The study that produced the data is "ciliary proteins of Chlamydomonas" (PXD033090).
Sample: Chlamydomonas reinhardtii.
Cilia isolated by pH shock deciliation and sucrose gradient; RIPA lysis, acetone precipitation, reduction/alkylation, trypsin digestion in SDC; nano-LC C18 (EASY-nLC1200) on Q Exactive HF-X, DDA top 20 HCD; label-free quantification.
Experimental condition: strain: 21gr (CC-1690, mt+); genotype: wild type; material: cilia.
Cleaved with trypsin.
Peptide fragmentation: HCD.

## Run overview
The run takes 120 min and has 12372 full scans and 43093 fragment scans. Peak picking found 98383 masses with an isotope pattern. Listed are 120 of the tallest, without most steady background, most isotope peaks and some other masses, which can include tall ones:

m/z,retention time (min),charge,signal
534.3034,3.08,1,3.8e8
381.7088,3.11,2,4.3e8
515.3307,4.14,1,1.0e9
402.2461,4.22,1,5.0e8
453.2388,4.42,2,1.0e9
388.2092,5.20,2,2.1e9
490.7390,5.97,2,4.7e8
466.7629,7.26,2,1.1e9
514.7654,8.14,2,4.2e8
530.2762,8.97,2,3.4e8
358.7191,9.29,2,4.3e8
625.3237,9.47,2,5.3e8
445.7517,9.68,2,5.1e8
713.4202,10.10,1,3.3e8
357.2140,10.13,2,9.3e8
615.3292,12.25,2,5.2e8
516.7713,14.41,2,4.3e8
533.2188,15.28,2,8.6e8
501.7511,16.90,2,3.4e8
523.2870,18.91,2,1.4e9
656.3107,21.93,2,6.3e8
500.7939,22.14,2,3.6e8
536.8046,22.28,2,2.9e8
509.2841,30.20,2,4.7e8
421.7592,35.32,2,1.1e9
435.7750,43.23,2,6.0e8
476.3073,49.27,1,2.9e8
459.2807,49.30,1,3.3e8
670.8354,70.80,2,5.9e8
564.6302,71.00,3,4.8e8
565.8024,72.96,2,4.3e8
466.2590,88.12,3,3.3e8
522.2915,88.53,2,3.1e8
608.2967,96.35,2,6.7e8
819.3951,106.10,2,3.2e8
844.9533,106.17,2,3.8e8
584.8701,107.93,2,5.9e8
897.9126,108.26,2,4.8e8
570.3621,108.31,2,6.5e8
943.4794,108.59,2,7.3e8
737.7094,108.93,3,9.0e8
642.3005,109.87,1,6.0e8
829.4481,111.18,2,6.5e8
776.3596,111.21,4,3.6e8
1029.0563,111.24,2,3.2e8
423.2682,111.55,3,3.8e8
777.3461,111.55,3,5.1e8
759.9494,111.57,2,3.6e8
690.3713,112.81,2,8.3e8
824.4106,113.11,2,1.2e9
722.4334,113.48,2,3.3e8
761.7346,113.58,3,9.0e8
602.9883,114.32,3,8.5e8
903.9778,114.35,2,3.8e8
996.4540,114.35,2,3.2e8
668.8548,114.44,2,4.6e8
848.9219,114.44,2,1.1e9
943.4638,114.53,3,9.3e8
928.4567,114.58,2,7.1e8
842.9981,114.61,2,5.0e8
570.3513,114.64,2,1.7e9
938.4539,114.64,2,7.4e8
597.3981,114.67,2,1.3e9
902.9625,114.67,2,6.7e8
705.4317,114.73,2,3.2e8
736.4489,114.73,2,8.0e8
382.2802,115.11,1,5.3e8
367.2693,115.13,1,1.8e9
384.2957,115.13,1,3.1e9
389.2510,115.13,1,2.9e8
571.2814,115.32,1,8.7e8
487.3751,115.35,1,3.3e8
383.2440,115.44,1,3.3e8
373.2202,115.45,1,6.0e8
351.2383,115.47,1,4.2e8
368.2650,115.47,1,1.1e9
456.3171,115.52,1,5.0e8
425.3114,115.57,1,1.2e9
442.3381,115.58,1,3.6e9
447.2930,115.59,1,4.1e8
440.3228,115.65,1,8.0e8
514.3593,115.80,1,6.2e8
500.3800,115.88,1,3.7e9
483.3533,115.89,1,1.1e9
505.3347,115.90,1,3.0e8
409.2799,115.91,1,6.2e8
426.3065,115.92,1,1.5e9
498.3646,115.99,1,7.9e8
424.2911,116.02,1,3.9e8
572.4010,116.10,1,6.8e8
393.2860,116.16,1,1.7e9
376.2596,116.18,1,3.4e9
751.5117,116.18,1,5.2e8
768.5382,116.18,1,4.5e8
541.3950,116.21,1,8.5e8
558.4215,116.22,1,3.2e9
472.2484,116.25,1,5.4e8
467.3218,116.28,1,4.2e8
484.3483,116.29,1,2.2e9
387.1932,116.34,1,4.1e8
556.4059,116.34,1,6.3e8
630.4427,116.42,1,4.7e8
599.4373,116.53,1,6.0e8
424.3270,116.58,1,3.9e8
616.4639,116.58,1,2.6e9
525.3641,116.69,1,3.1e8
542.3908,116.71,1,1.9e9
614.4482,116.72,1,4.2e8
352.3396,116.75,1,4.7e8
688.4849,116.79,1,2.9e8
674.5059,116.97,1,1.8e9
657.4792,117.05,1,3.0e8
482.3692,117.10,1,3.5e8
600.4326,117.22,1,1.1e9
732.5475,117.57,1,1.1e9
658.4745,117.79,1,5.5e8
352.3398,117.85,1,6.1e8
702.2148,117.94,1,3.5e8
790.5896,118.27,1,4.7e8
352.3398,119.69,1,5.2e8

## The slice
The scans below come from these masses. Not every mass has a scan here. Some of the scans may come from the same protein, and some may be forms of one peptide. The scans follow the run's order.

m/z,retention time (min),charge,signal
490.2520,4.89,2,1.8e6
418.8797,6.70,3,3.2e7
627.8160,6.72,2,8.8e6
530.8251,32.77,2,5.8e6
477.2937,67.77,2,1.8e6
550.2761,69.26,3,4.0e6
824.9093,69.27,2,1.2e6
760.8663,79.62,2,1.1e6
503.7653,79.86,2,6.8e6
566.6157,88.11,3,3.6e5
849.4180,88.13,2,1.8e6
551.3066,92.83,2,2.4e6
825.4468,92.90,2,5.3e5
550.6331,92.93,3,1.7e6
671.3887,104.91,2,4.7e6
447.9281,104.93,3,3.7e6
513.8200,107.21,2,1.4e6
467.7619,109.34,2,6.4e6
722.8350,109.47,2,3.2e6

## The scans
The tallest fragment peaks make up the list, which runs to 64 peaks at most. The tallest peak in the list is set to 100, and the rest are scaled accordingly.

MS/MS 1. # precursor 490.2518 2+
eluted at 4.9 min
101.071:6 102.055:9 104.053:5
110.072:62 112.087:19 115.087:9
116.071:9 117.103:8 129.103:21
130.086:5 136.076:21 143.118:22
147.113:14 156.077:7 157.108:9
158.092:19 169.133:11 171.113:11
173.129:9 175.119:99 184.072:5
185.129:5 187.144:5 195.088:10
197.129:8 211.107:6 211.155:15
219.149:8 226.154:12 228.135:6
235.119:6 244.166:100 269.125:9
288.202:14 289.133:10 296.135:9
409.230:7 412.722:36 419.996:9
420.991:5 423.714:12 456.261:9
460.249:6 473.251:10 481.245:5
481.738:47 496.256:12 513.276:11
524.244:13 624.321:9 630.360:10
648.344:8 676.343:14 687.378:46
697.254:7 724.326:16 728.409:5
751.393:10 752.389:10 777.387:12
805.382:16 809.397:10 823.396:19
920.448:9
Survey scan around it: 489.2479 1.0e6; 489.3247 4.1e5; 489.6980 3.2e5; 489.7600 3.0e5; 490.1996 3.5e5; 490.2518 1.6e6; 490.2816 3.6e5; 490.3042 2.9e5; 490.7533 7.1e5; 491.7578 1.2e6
Ranked matches:
1) RVAEGYER, near certain
Source protein: Uncharacterized protein (CHLRE_12g495250v5, A0A2K3D212)
Ions assigned:
- 175.119: y1
- 481.738: p-NH3^2
- 136.076: imm Y
- 112.087: imm R-NH3
- 158.092: y1-NH3
- 823.396: y7
- 805.382: b7
- 724.326: y6
- 676.343: b6
- 524.244: y4
- 496.256: b5-NH3
- 777.387: a7
- 513.276: b5
- 102.055: imm E
- 157.108: y1-H2O
- 456.261: b4
- 648.344: a6
- 481.245: p-H2O^2

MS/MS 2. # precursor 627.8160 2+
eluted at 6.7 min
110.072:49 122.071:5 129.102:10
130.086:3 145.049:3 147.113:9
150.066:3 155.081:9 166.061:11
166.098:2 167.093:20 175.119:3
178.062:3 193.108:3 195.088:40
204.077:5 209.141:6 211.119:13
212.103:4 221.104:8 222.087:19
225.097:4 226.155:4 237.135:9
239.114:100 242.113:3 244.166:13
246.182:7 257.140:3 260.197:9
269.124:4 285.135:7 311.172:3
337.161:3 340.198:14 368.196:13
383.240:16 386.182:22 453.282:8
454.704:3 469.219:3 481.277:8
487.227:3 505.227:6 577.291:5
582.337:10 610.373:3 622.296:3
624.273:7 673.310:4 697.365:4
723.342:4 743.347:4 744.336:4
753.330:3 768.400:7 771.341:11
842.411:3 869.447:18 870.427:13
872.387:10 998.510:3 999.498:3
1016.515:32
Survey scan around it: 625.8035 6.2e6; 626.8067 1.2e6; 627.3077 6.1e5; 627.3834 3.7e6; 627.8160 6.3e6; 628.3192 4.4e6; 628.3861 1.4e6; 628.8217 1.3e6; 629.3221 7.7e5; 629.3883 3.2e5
Ranked matches:
1) THFTADAQHVK, near certain
Source protein: Uncharacterized protein (CHLRE_12g495250v5, A0A2K3D212)
Ions assigned:
- 239.114: b2
- 110.072: imm H
- 1016.515: y9
- 386.182: b3
- 869.447: y8
- 383.240: y3
- 211.119: a2
- 129.102: y1-H2O
- 582.337: y5
- 872.387: b8
- 237.135: HV internal
- 147.113: y1
- 221.104: b2-H2O
- 768.400: y7
- 246.182: y2
- 285.135: HF internal
- 505.227: b9^2
- 209.141: HV-CO internal
- 577.291: y10^2
- 697.365: y6
- 744.336: b7
- 257.140: HF-CO internal
- 998.510: y9-H2O
- 337.161: AQH internal
- 130.086: y1-NH3
- 469.219: b4-H2O
- 487.227: b4
- 999.498: y9-NH3

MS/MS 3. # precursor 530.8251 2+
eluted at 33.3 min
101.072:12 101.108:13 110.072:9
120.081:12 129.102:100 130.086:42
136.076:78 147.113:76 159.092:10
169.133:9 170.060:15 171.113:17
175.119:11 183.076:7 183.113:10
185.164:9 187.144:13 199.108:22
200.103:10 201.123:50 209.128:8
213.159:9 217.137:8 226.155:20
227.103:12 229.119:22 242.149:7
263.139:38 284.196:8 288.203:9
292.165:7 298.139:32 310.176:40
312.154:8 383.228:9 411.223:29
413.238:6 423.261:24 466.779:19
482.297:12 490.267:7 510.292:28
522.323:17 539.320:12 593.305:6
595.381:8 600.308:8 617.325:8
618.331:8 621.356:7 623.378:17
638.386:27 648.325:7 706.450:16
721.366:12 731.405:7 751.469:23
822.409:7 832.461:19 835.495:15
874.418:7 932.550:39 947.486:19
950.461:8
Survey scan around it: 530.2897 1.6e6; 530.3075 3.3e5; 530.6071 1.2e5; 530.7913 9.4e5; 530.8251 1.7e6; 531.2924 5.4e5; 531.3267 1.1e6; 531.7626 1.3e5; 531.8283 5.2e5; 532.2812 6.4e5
Ranked matches:
1) KPEALVLYK, near certain
Source protein: Uncharacterized protein (CHLRE_12g495250v5, A0A2K3D212)
Ions assigned:
- 129.102: y1-H2O
- 136.076: imm Y
- 147.113: y1
- 130.086: y1-NH3
- 310.176: y2
- 932.550: y8
- 298.139: PEA internal
- 411.223: PEAL internal
- 510.292: PEALV internal
- 638.386: b6
- 423.261: y3
- 751.469: b7
- 199.108: PE-CO internal
- 226.155: b2
- 466.779: y8^2
- 623.378: PEALVL internal
- 522.323: y4
- 706.450: y6
- 835.495: y7
- 101.108: a1
- 227.103: PE internal
- 539.320: b5
- 213.159: LV internal
- 185.164: LV-CO internal
- 284.196: ALV internal
- 209.128: b2-NH3
- 621.356: b6-NH3
- 292.165: y2-H2O
- 413.238: EALV internal

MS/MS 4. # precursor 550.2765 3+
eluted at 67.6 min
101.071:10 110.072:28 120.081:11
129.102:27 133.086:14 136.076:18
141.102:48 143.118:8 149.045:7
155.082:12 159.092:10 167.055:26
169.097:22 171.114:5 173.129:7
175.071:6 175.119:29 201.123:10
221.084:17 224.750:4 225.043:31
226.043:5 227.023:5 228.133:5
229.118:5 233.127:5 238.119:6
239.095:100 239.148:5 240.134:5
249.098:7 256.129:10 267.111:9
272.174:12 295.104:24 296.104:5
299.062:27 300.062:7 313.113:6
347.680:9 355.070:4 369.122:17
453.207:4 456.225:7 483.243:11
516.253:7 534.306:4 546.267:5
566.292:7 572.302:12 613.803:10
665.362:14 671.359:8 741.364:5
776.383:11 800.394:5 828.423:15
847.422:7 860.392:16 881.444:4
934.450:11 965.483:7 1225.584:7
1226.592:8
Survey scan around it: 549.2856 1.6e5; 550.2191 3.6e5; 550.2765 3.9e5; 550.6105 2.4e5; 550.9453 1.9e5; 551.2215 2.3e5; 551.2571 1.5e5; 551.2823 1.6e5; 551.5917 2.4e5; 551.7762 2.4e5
Ranked matches:
1) PAPGTPYHYVIYDR, near certain
Source protein: Uncharacterized protein (CHLRE_12g495250v5, A0A2K3D212)
Ions assigned:
- 141.102: a2
- 175.119: y1
- 110.072: imm H
- 169.097: b2
- 136.076: imm Y
- 828.423: y6
- 665.362: y5
- 483.243: y7^2
- 776.383: y13^2
- 256.129: PGT internal
- 1226.592: y9+i
- 566.292: y4
- 1225.584: y9
- 965.483: y7
- 238.119: PGT-H2O internal
- 453.207: y3

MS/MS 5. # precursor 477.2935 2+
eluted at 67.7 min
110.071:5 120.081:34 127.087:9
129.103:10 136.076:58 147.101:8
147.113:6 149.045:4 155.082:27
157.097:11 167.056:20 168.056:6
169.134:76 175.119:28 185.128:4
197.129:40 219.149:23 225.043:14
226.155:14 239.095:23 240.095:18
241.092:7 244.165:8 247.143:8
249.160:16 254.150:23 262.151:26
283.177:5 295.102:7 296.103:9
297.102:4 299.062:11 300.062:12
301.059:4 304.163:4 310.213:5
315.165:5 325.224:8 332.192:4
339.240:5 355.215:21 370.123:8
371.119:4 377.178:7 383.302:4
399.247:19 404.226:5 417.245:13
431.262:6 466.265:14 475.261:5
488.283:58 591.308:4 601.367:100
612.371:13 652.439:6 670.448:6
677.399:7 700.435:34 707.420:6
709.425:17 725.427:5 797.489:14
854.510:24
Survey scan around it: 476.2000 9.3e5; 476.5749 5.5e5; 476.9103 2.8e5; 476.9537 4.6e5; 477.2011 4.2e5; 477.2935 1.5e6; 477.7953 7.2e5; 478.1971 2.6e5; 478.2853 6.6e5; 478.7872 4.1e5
Ranked matches:
1) VGPVIALER, near certain
Source protein: Uncharacterized protein (CHLRE_16g674515v5, A8J3B6)
Ions assigned:
- 601.367: y5
- 488.283: y4
- 700.435: y6
- 175.119: y1
- 854.510: y8
- 254.150: b3
- 399.247: y7^2
- 226.155: a3
- 797.489: y7
- 417.245: y3
- 157.097: b2
- 129.103: a2
- 310.213: PVI internal
- 304.163: y2

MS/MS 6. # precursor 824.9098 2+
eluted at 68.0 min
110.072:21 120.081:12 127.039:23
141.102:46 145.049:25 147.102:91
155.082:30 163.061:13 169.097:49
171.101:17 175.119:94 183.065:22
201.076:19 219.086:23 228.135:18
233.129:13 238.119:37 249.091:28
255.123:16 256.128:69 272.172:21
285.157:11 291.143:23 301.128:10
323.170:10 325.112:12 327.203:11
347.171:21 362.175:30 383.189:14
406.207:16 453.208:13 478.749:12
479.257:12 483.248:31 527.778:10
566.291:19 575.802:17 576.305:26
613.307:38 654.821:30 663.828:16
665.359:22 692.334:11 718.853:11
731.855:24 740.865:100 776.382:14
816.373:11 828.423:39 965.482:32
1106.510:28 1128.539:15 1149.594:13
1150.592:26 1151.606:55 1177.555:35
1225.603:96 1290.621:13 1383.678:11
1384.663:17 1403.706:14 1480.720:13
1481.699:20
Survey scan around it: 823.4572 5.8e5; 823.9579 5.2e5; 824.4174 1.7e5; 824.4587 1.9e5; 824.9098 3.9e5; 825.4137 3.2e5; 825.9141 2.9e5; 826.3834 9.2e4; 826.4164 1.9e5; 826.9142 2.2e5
Same neutral mass as scan 4, at another charge and at about the same time. Recurring here: scan 4's y3, y4, y5, y6, y7, y7^2, y9 and y13^2.
Ranked matches:
1) PAPGTPYHYVIYDR, near certain
Source protein: Uncharacterized protein (CHLRE_12g495250v5, A0A2K3D212)
Ions assigned:
- 740.865: y12^2
- 1225.603: y9
- 175.119: y1
- 256.128: PGT internal
- 169.097: b2
- 141.102: a2
- 828.423: y6
- 613.307: y9^2
- 238.119: PGT-H2O internal
- 965.482: y7
- 483.248: y7^2
- 155.082: PG internal
- 654.821: y10-H2O^2
- 731.855: y12-H2O^2
- 665.359: y5
- 110.072: imm H
- 566.291: y4
- 663.828: y10^2
- 406.207: b5-H2O
- 1128.539: y8
- 776.382: y13^2
- 453.208: y3
- 1480.720: y12
- 1383.678: y11
- 692.334: y11^2
- 301.128: YH internal
- 323.170: b4

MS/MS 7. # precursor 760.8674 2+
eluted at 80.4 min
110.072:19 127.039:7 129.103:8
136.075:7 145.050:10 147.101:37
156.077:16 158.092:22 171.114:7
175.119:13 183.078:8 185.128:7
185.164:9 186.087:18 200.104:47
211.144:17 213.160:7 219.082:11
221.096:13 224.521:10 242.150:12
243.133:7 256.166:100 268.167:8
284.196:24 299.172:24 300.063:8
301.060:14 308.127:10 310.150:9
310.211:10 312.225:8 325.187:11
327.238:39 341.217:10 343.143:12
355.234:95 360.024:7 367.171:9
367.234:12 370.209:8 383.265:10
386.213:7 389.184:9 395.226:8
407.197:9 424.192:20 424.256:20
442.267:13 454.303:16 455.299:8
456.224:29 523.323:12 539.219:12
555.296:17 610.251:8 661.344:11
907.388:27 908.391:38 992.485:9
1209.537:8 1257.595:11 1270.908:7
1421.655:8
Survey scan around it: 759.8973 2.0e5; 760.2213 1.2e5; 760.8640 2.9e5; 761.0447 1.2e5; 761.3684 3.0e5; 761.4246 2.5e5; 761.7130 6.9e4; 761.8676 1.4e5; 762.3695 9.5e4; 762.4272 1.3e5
Ranked matches:
1) AQLGLMPAEAN(+0.98)GGPGH, very likely
Source protein: Uncharacterized protein (CHLRE_16g674515v5, A8J3B6)
Ions assigned:
- 200.104: b2
- 907.388: y10
- 424.192: y5
- 110.072: imm H
- 156.077: y1
- 539.219: y6
- 367.171: y4
- 310.150: y3
- 370.209: b4
- 610.251: y7
- 183.078: b2-NH3

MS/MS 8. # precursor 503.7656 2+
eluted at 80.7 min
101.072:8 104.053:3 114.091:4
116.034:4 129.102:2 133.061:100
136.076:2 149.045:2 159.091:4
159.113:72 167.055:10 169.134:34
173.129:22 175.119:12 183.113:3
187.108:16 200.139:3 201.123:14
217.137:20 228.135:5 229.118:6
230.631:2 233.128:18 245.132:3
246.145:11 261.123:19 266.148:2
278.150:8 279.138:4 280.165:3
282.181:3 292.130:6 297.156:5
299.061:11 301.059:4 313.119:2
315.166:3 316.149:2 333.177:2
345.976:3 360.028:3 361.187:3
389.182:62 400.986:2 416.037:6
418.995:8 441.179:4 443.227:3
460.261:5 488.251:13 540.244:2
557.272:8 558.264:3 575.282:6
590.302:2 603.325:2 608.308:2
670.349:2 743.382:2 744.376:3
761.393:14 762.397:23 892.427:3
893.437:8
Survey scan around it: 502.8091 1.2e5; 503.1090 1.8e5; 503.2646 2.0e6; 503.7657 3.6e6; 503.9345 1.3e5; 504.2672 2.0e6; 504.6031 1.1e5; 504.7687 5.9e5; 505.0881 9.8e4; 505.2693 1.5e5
Ranked matches:
1) LMGTWLER isolated at M+1, toss-up
Source protein: Uncharacterized protein (CHLRE_16g674515v5, A8J3B6), if the peptide is right
Ions assigned:
- 762.397: y6+i
- 217.137: a2
- 761.393: y6
- 175.119: y1
- 893.437: y7+i
- 159.091: imm W
- 892.427: y7
- 104.053: imm M
- 245.132: b2
- 603.325: y4
- 743.382: y6-H2O

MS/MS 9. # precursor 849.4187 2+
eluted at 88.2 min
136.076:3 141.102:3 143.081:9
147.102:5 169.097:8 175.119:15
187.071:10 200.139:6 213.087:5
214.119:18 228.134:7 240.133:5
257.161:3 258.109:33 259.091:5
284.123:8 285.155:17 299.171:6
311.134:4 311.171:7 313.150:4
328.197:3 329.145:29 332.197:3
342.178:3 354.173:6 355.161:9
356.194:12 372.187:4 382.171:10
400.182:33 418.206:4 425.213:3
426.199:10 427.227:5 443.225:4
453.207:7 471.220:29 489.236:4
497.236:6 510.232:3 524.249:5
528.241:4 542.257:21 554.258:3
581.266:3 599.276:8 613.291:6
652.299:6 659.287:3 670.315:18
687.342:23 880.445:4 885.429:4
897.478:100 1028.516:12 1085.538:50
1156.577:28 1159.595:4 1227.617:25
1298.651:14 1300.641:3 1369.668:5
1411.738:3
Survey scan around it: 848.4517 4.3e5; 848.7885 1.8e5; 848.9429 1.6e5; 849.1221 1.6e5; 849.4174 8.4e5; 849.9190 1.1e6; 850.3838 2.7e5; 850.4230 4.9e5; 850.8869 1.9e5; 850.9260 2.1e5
Ranked matches:
1) DAAAAAAAGMPLPTANER, near certain
Source protein: Uncharacterized protein (CHLRE_16g674515v5, A8J3B6)
Ions assigned:
- 897.478: y8
- 1085.538: y10
- 258.109: b3
- 400.182: b5
- 329.145: b4
- 471.220: b6
- 1156.577: y11
- 1227.617: y12
- 687.342: y6
- 542.257: b7
- 670.315: b9
- 214.119: AAA internal
- 285.155: AAAA internal
- 175.119: y1
- 1298.651: y13
- 1028.516: y9
- 187.071: b2
- 382.171: b5-H2O
- 143.081: AA internal
- 453.207: b6-H2O
- 613.291: b8
- 652.299: b9-H2O
- 524.249: b7-H2O
- 372.187: a5
- 880.445: y8-NH3
- 311.134: b4-H2O
- 443.225: a6
- 418.206: y3

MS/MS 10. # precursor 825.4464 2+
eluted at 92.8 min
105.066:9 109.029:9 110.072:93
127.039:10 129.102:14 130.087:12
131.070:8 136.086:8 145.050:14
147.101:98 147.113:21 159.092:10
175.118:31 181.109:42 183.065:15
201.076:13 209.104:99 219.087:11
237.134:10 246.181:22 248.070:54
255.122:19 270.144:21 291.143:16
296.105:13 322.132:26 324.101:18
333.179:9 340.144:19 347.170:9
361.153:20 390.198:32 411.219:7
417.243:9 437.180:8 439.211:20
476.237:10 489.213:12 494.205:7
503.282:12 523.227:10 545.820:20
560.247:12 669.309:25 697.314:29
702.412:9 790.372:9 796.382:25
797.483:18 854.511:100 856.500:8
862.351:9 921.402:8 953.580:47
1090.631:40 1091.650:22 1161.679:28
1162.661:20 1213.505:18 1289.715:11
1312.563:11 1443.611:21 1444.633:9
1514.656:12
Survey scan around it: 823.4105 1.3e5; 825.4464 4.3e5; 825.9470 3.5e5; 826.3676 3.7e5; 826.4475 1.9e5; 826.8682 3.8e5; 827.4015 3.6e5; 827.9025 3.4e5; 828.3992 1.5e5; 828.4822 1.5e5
Relative to scan 5, the neutral mass is about 696.31 Da heavier. Recurring here: that scan's y1, y3, y7 and y8.
Ranked matches:
1) SC(+57.02)LQAHVGPVIALER, near certain
Source protein: Uncharacterized protein (CHLRE_16g674515v5, A8J3B6)
Ions assigned:
- 854.511: y8
- 110.072: imm H
- 248.070: b2
- 953.580: y9
- 1090.631: y10
- 175.118: y1
- 697.314: b6
- 1161.679: y11
- 669.309: a6
- 796.382: b7
- 361.153: b3
- 545.820: y10^2
- 797.483: y7
- 560.247: b5
- 489.213: b4
- 1289.715: y12
- 417.243: y3
Probable co-eluting peptide: HAMVYEMWQDDVK, 2+, precursor 826.37. Ions: y1 147.113, b2 209.104, y2 246.181, b3 340.144, b4 439.211, y4 476.237, y6 790.372, b7 862.351, y12 1514.656

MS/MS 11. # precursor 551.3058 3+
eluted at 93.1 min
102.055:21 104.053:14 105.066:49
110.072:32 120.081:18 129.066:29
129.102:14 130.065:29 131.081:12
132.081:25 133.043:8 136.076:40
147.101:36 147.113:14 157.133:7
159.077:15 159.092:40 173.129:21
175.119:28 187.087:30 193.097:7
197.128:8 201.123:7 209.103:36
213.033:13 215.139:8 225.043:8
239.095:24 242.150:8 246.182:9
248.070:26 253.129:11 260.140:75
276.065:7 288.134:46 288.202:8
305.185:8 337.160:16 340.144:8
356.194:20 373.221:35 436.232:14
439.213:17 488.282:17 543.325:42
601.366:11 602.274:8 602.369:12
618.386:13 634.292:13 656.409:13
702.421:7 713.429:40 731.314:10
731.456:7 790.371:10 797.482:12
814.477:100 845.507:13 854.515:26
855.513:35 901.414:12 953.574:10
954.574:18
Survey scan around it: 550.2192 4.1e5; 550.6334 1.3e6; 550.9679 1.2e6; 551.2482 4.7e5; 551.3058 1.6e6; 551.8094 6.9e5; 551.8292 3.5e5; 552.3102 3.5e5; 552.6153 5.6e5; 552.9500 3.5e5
Ranked matches:
1) SC(+57.02)LQAHVGPVIALER isolated at M+2, likely
Source protein: Uncharacterized protein (CHLRE_16g674515v5, A8J3B6), if the peptide is right
Ions assigned:
- 855.513: y8+i
- 110.072: imm H
- 175.119: y1
- 248.070: b2
- 854.515: y8
- 102.055: imm E
- 954.574: y9+i
- 488.282: y4
- 797.482: y7
- 602.369: y5+i
- 601.366: y5
- 953.574: y9
- 133.043: imm C(cam)

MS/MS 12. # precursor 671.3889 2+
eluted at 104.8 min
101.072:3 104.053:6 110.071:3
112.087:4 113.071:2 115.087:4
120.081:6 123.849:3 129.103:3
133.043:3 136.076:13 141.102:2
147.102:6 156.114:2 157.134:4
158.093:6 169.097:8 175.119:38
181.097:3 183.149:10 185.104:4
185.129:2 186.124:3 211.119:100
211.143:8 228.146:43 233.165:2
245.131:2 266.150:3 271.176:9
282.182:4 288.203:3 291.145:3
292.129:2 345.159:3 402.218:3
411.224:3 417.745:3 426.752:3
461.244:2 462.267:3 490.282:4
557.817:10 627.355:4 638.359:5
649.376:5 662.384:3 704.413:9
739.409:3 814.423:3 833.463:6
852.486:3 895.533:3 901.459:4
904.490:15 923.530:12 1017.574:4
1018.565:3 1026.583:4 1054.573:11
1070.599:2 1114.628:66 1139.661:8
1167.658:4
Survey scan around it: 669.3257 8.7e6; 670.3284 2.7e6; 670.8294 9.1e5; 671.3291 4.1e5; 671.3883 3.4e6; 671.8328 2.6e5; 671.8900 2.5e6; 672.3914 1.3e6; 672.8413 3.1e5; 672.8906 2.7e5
Ranked matches:
1) ARPLAETLAMLR, near certain
Source protein: Uncharacterized protein (CHLRE_12g495250v5, A0A2K3D212)
Ions assigned:
- 211.119: b2-NH3
- 1114.628: y10
- 228.146: b2
- 175.119: y1
- 904.490: y8
- 923.530: b9
- 1054.573: b10
- 183.149: PL-CO internal
- 557.817: y10^2
- 271.176: y2-NH3
- 704.413: y6
- 211.143: PL internal
- 1139.661: a11
- 158.093: y1-NH3
- 104.053: imm M
- 833.463: y7
- 638.359: b6
- 490.282: y4
- 1167.658: b11
- 1026.583: a10
- 282.182: PLA internal
- 112.087: imm R-NH3
- 1017.574: y9
- 627.355: y11-NH3^2
- 157.134: LA-CO internal
- 402.218: y3-NH3
- 426.752: b8^2
- 411.224: PLAE internal
- 462.267: b9^2
- 852.486: b8
- 662.384: p-H2O^2
- 739.409: b7
- 288.203: y2
- 895.533: a9
- 417.745: b8-H2O^2
- 245.131: ML internal
- 185.129: LA internal

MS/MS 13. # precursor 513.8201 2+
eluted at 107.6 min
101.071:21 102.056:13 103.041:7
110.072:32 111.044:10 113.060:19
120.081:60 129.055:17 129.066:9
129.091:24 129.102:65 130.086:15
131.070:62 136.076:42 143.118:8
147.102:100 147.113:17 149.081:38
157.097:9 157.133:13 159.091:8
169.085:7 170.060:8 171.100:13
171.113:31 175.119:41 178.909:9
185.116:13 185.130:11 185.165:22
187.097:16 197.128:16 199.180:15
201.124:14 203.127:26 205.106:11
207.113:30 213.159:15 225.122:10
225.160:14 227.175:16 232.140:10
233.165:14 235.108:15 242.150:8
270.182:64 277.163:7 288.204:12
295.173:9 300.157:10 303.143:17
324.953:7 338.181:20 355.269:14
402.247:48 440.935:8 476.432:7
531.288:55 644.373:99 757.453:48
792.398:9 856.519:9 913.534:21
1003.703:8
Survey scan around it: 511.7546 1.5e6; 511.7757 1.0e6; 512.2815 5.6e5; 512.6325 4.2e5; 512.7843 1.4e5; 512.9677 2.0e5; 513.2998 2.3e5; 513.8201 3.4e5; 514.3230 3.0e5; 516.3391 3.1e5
Ranked matches:
1) LGVILEGLGR, near certain
Source protein: Uncharacterized protein (CHLRE_12g495250v5, A0A2K3D212)
Ions assigned:
- 644.373: y6
- 270.182: b3
- 531.288: y5
- 402.247: y4
- 757.453: y7
- 175.119: y1
- 171.113: b2
- 913.534: y9
- 102.056: imm E
- 300.157: LEG internal
- 232.140: y2
- 856.519: y8
- 143.118: a2

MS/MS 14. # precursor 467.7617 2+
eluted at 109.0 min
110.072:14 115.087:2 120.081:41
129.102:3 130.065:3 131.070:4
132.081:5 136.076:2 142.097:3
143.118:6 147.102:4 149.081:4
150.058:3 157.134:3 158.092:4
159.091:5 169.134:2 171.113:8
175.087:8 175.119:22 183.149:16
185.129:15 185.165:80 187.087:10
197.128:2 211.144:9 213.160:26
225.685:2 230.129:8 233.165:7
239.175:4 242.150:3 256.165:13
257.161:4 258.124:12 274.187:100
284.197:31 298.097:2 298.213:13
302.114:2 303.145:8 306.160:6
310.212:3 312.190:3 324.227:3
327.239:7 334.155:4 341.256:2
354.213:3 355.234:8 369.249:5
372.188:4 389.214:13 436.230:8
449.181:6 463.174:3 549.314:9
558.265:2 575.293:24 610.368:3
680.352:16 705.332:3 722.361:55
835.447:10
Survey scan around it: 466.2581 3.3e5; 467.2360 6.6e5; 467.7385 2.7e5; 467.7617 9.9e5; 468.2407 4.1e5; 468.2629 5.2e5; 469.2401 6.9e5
Ranked matches:
1) VLFWDVR, near certain
Source protein: Uncharacterized protein (CHLRE_16g674515v5, A8J3B6)
Ions assigned:
- 274.187: y2
- 185.165: a2
- 722.361: y5
- 120.081: imm F
- 213.160: b2
- 575.293: y4
- 175.119: y1
- 389.214: y3
- 835.447: y6
- 306.160: FW-CO internal
- 449.181: FWD internal
- 159.091: imm W
- 257.161: y2-NH3
- 334.155: FW internal
- 158.092: y1-NH3
- 372.188: y3-NH3
- 705.332: y5-NH3
- 558.265: y4-NH3
- 302.114: WD internal

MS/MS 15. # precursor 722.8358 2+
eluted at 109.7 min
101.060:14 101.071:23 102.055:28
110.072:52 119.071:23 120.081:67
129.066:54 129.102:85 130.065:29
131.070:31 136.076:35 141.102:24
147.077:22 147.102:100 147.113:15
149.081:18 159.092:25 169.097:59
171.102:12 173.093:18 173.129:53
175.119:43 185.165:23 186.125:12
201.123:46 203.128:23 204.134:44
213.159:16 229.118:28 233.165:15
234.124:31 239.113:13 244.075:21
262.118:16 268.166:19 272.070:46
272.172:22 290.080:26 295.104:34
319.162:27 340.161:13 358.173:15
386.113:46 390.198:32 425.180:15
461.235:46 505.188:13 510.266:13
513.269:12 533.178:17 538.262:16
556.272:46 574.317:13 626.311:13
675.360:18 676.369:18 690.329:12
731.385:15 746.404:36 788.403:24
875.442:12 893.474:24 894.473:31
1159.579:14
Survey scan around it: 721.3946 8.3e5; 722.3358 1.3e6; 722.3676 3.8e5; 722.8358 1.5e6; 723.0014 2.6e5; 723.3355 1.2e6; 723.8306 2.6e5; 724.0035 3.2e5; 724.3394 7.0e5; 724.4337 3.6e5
Ranked matches:
1) EC(+57.02)NFFATIAADGK isolated at M+1, near certain
Source protein: Uncharacterized protein (CHLRE_16g674515v5, A8J3B6)
Ions assigned:
- 129.102: y1-H2O
- 120.081: imm F
- 461.235: y5
- 272.070: b2-H2O
- 386.113: b3-H2O
- 204.134: y2
- 746.404: y8
- 390.198: y4
- 894.473: y9+i
- 102.055: a1
- 319.162: y3
- 290.080: b2
- 893.474: y9
- 676.369: y7+i
- 675.360: y7
- 533.178: b4-H2O
- 147.113: y1
- 574.317: y6
- 186.125: y2-H2O

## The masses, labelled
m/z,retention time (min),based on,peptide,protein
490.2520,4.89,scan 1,RVAEGYER,Uncharacterized protein (A0A2K3D212)
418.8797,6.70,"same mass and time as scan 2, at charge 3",THFTADAQHVK,Uncharacterized protein (A0A2K3D212)
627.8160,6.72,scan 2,THFTADAQHVK,Uncharacterized protein (A0A2K3D212)
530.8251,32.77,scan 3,KPEALVLYK,Uncharacterized protein (A0A2K3D212)
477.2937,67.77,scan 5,VGPVIALER,Uncharacterized protein (A8J3B6)
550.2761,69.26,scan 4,PAPGTPYHYVIYDR,Uncharacterized protein (A0A2K3D212)
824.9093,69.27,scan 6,PAPGTPYHYVIYDR,Uncharacterized protein (A0A2K3D212)
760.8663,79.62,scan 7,AQLGLMPAEAN(+0.98)GGPGH,Uncharacterized protein (A8J3B6)
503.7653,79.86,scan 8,LMGTWLER isolated at M+1 (uncertain),"Uncharacterized protein (A8J3B6), if the peptide is right"
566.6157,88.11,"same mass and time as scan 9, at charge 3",DAAAAAAAGMPLPTANER,Uncharacterized protein (A8J3B6)
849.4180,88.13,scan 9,DAAAAAAAGMPLPTANER,Uncharacterized protein (A8J3B6)
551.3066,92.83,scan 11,SC(+57.02)LQAHVGPVIALER isolated at M+2 (uncertain),"Uncharacterized protein (A8J3B6), if the peptide is right"
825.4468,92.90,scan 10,SC(+57.02)LQAHVGPVIALER,Uncharacterized protein (A8J3B6)
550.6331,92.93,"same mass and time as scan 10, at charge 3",SC(+57.02)LQAHVGPVIALER,Uncharacterized protein (A8J3B6)
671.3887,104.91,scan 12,ARPLAETLAMLR,Uncharacterized protein (A0A2K3D212)
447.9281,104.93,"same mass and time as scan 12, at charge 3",ARPLAETLAMLR,Uncharacterized protein (A0A2K3D212)
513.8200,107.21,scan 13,LGVILEGLGR,Uncharacterized protein (A0A2K3D212)
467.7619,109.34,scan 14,VLFWDVR,Uncharacterized protein (A8J3B6)
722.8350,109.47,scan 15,EC(+57.02)NFFATIAADGK isolated at M+1,Uncharacterized protein (A8J3B6)

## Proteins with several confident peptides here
- Scans 1, 2, 3, 4, 6, 12 and 13: 6 peptides of Uncharacterized protein (CHLRE_12g495250v5, A0A2K3D212). These scans cover residues 164-200, 447-454 and 680-698 of its 730 residues.
- Scans 5, 7, 9, 10, 14 and 15: 6 peptides of Uncharacterized protein (CHLRE_16g674515v5, A8J3B6). These scans cover residues 665-684, 764-778, 964-981 and 1009-1024 of its 1024 residues. Scans 8 and 11 may belong here too.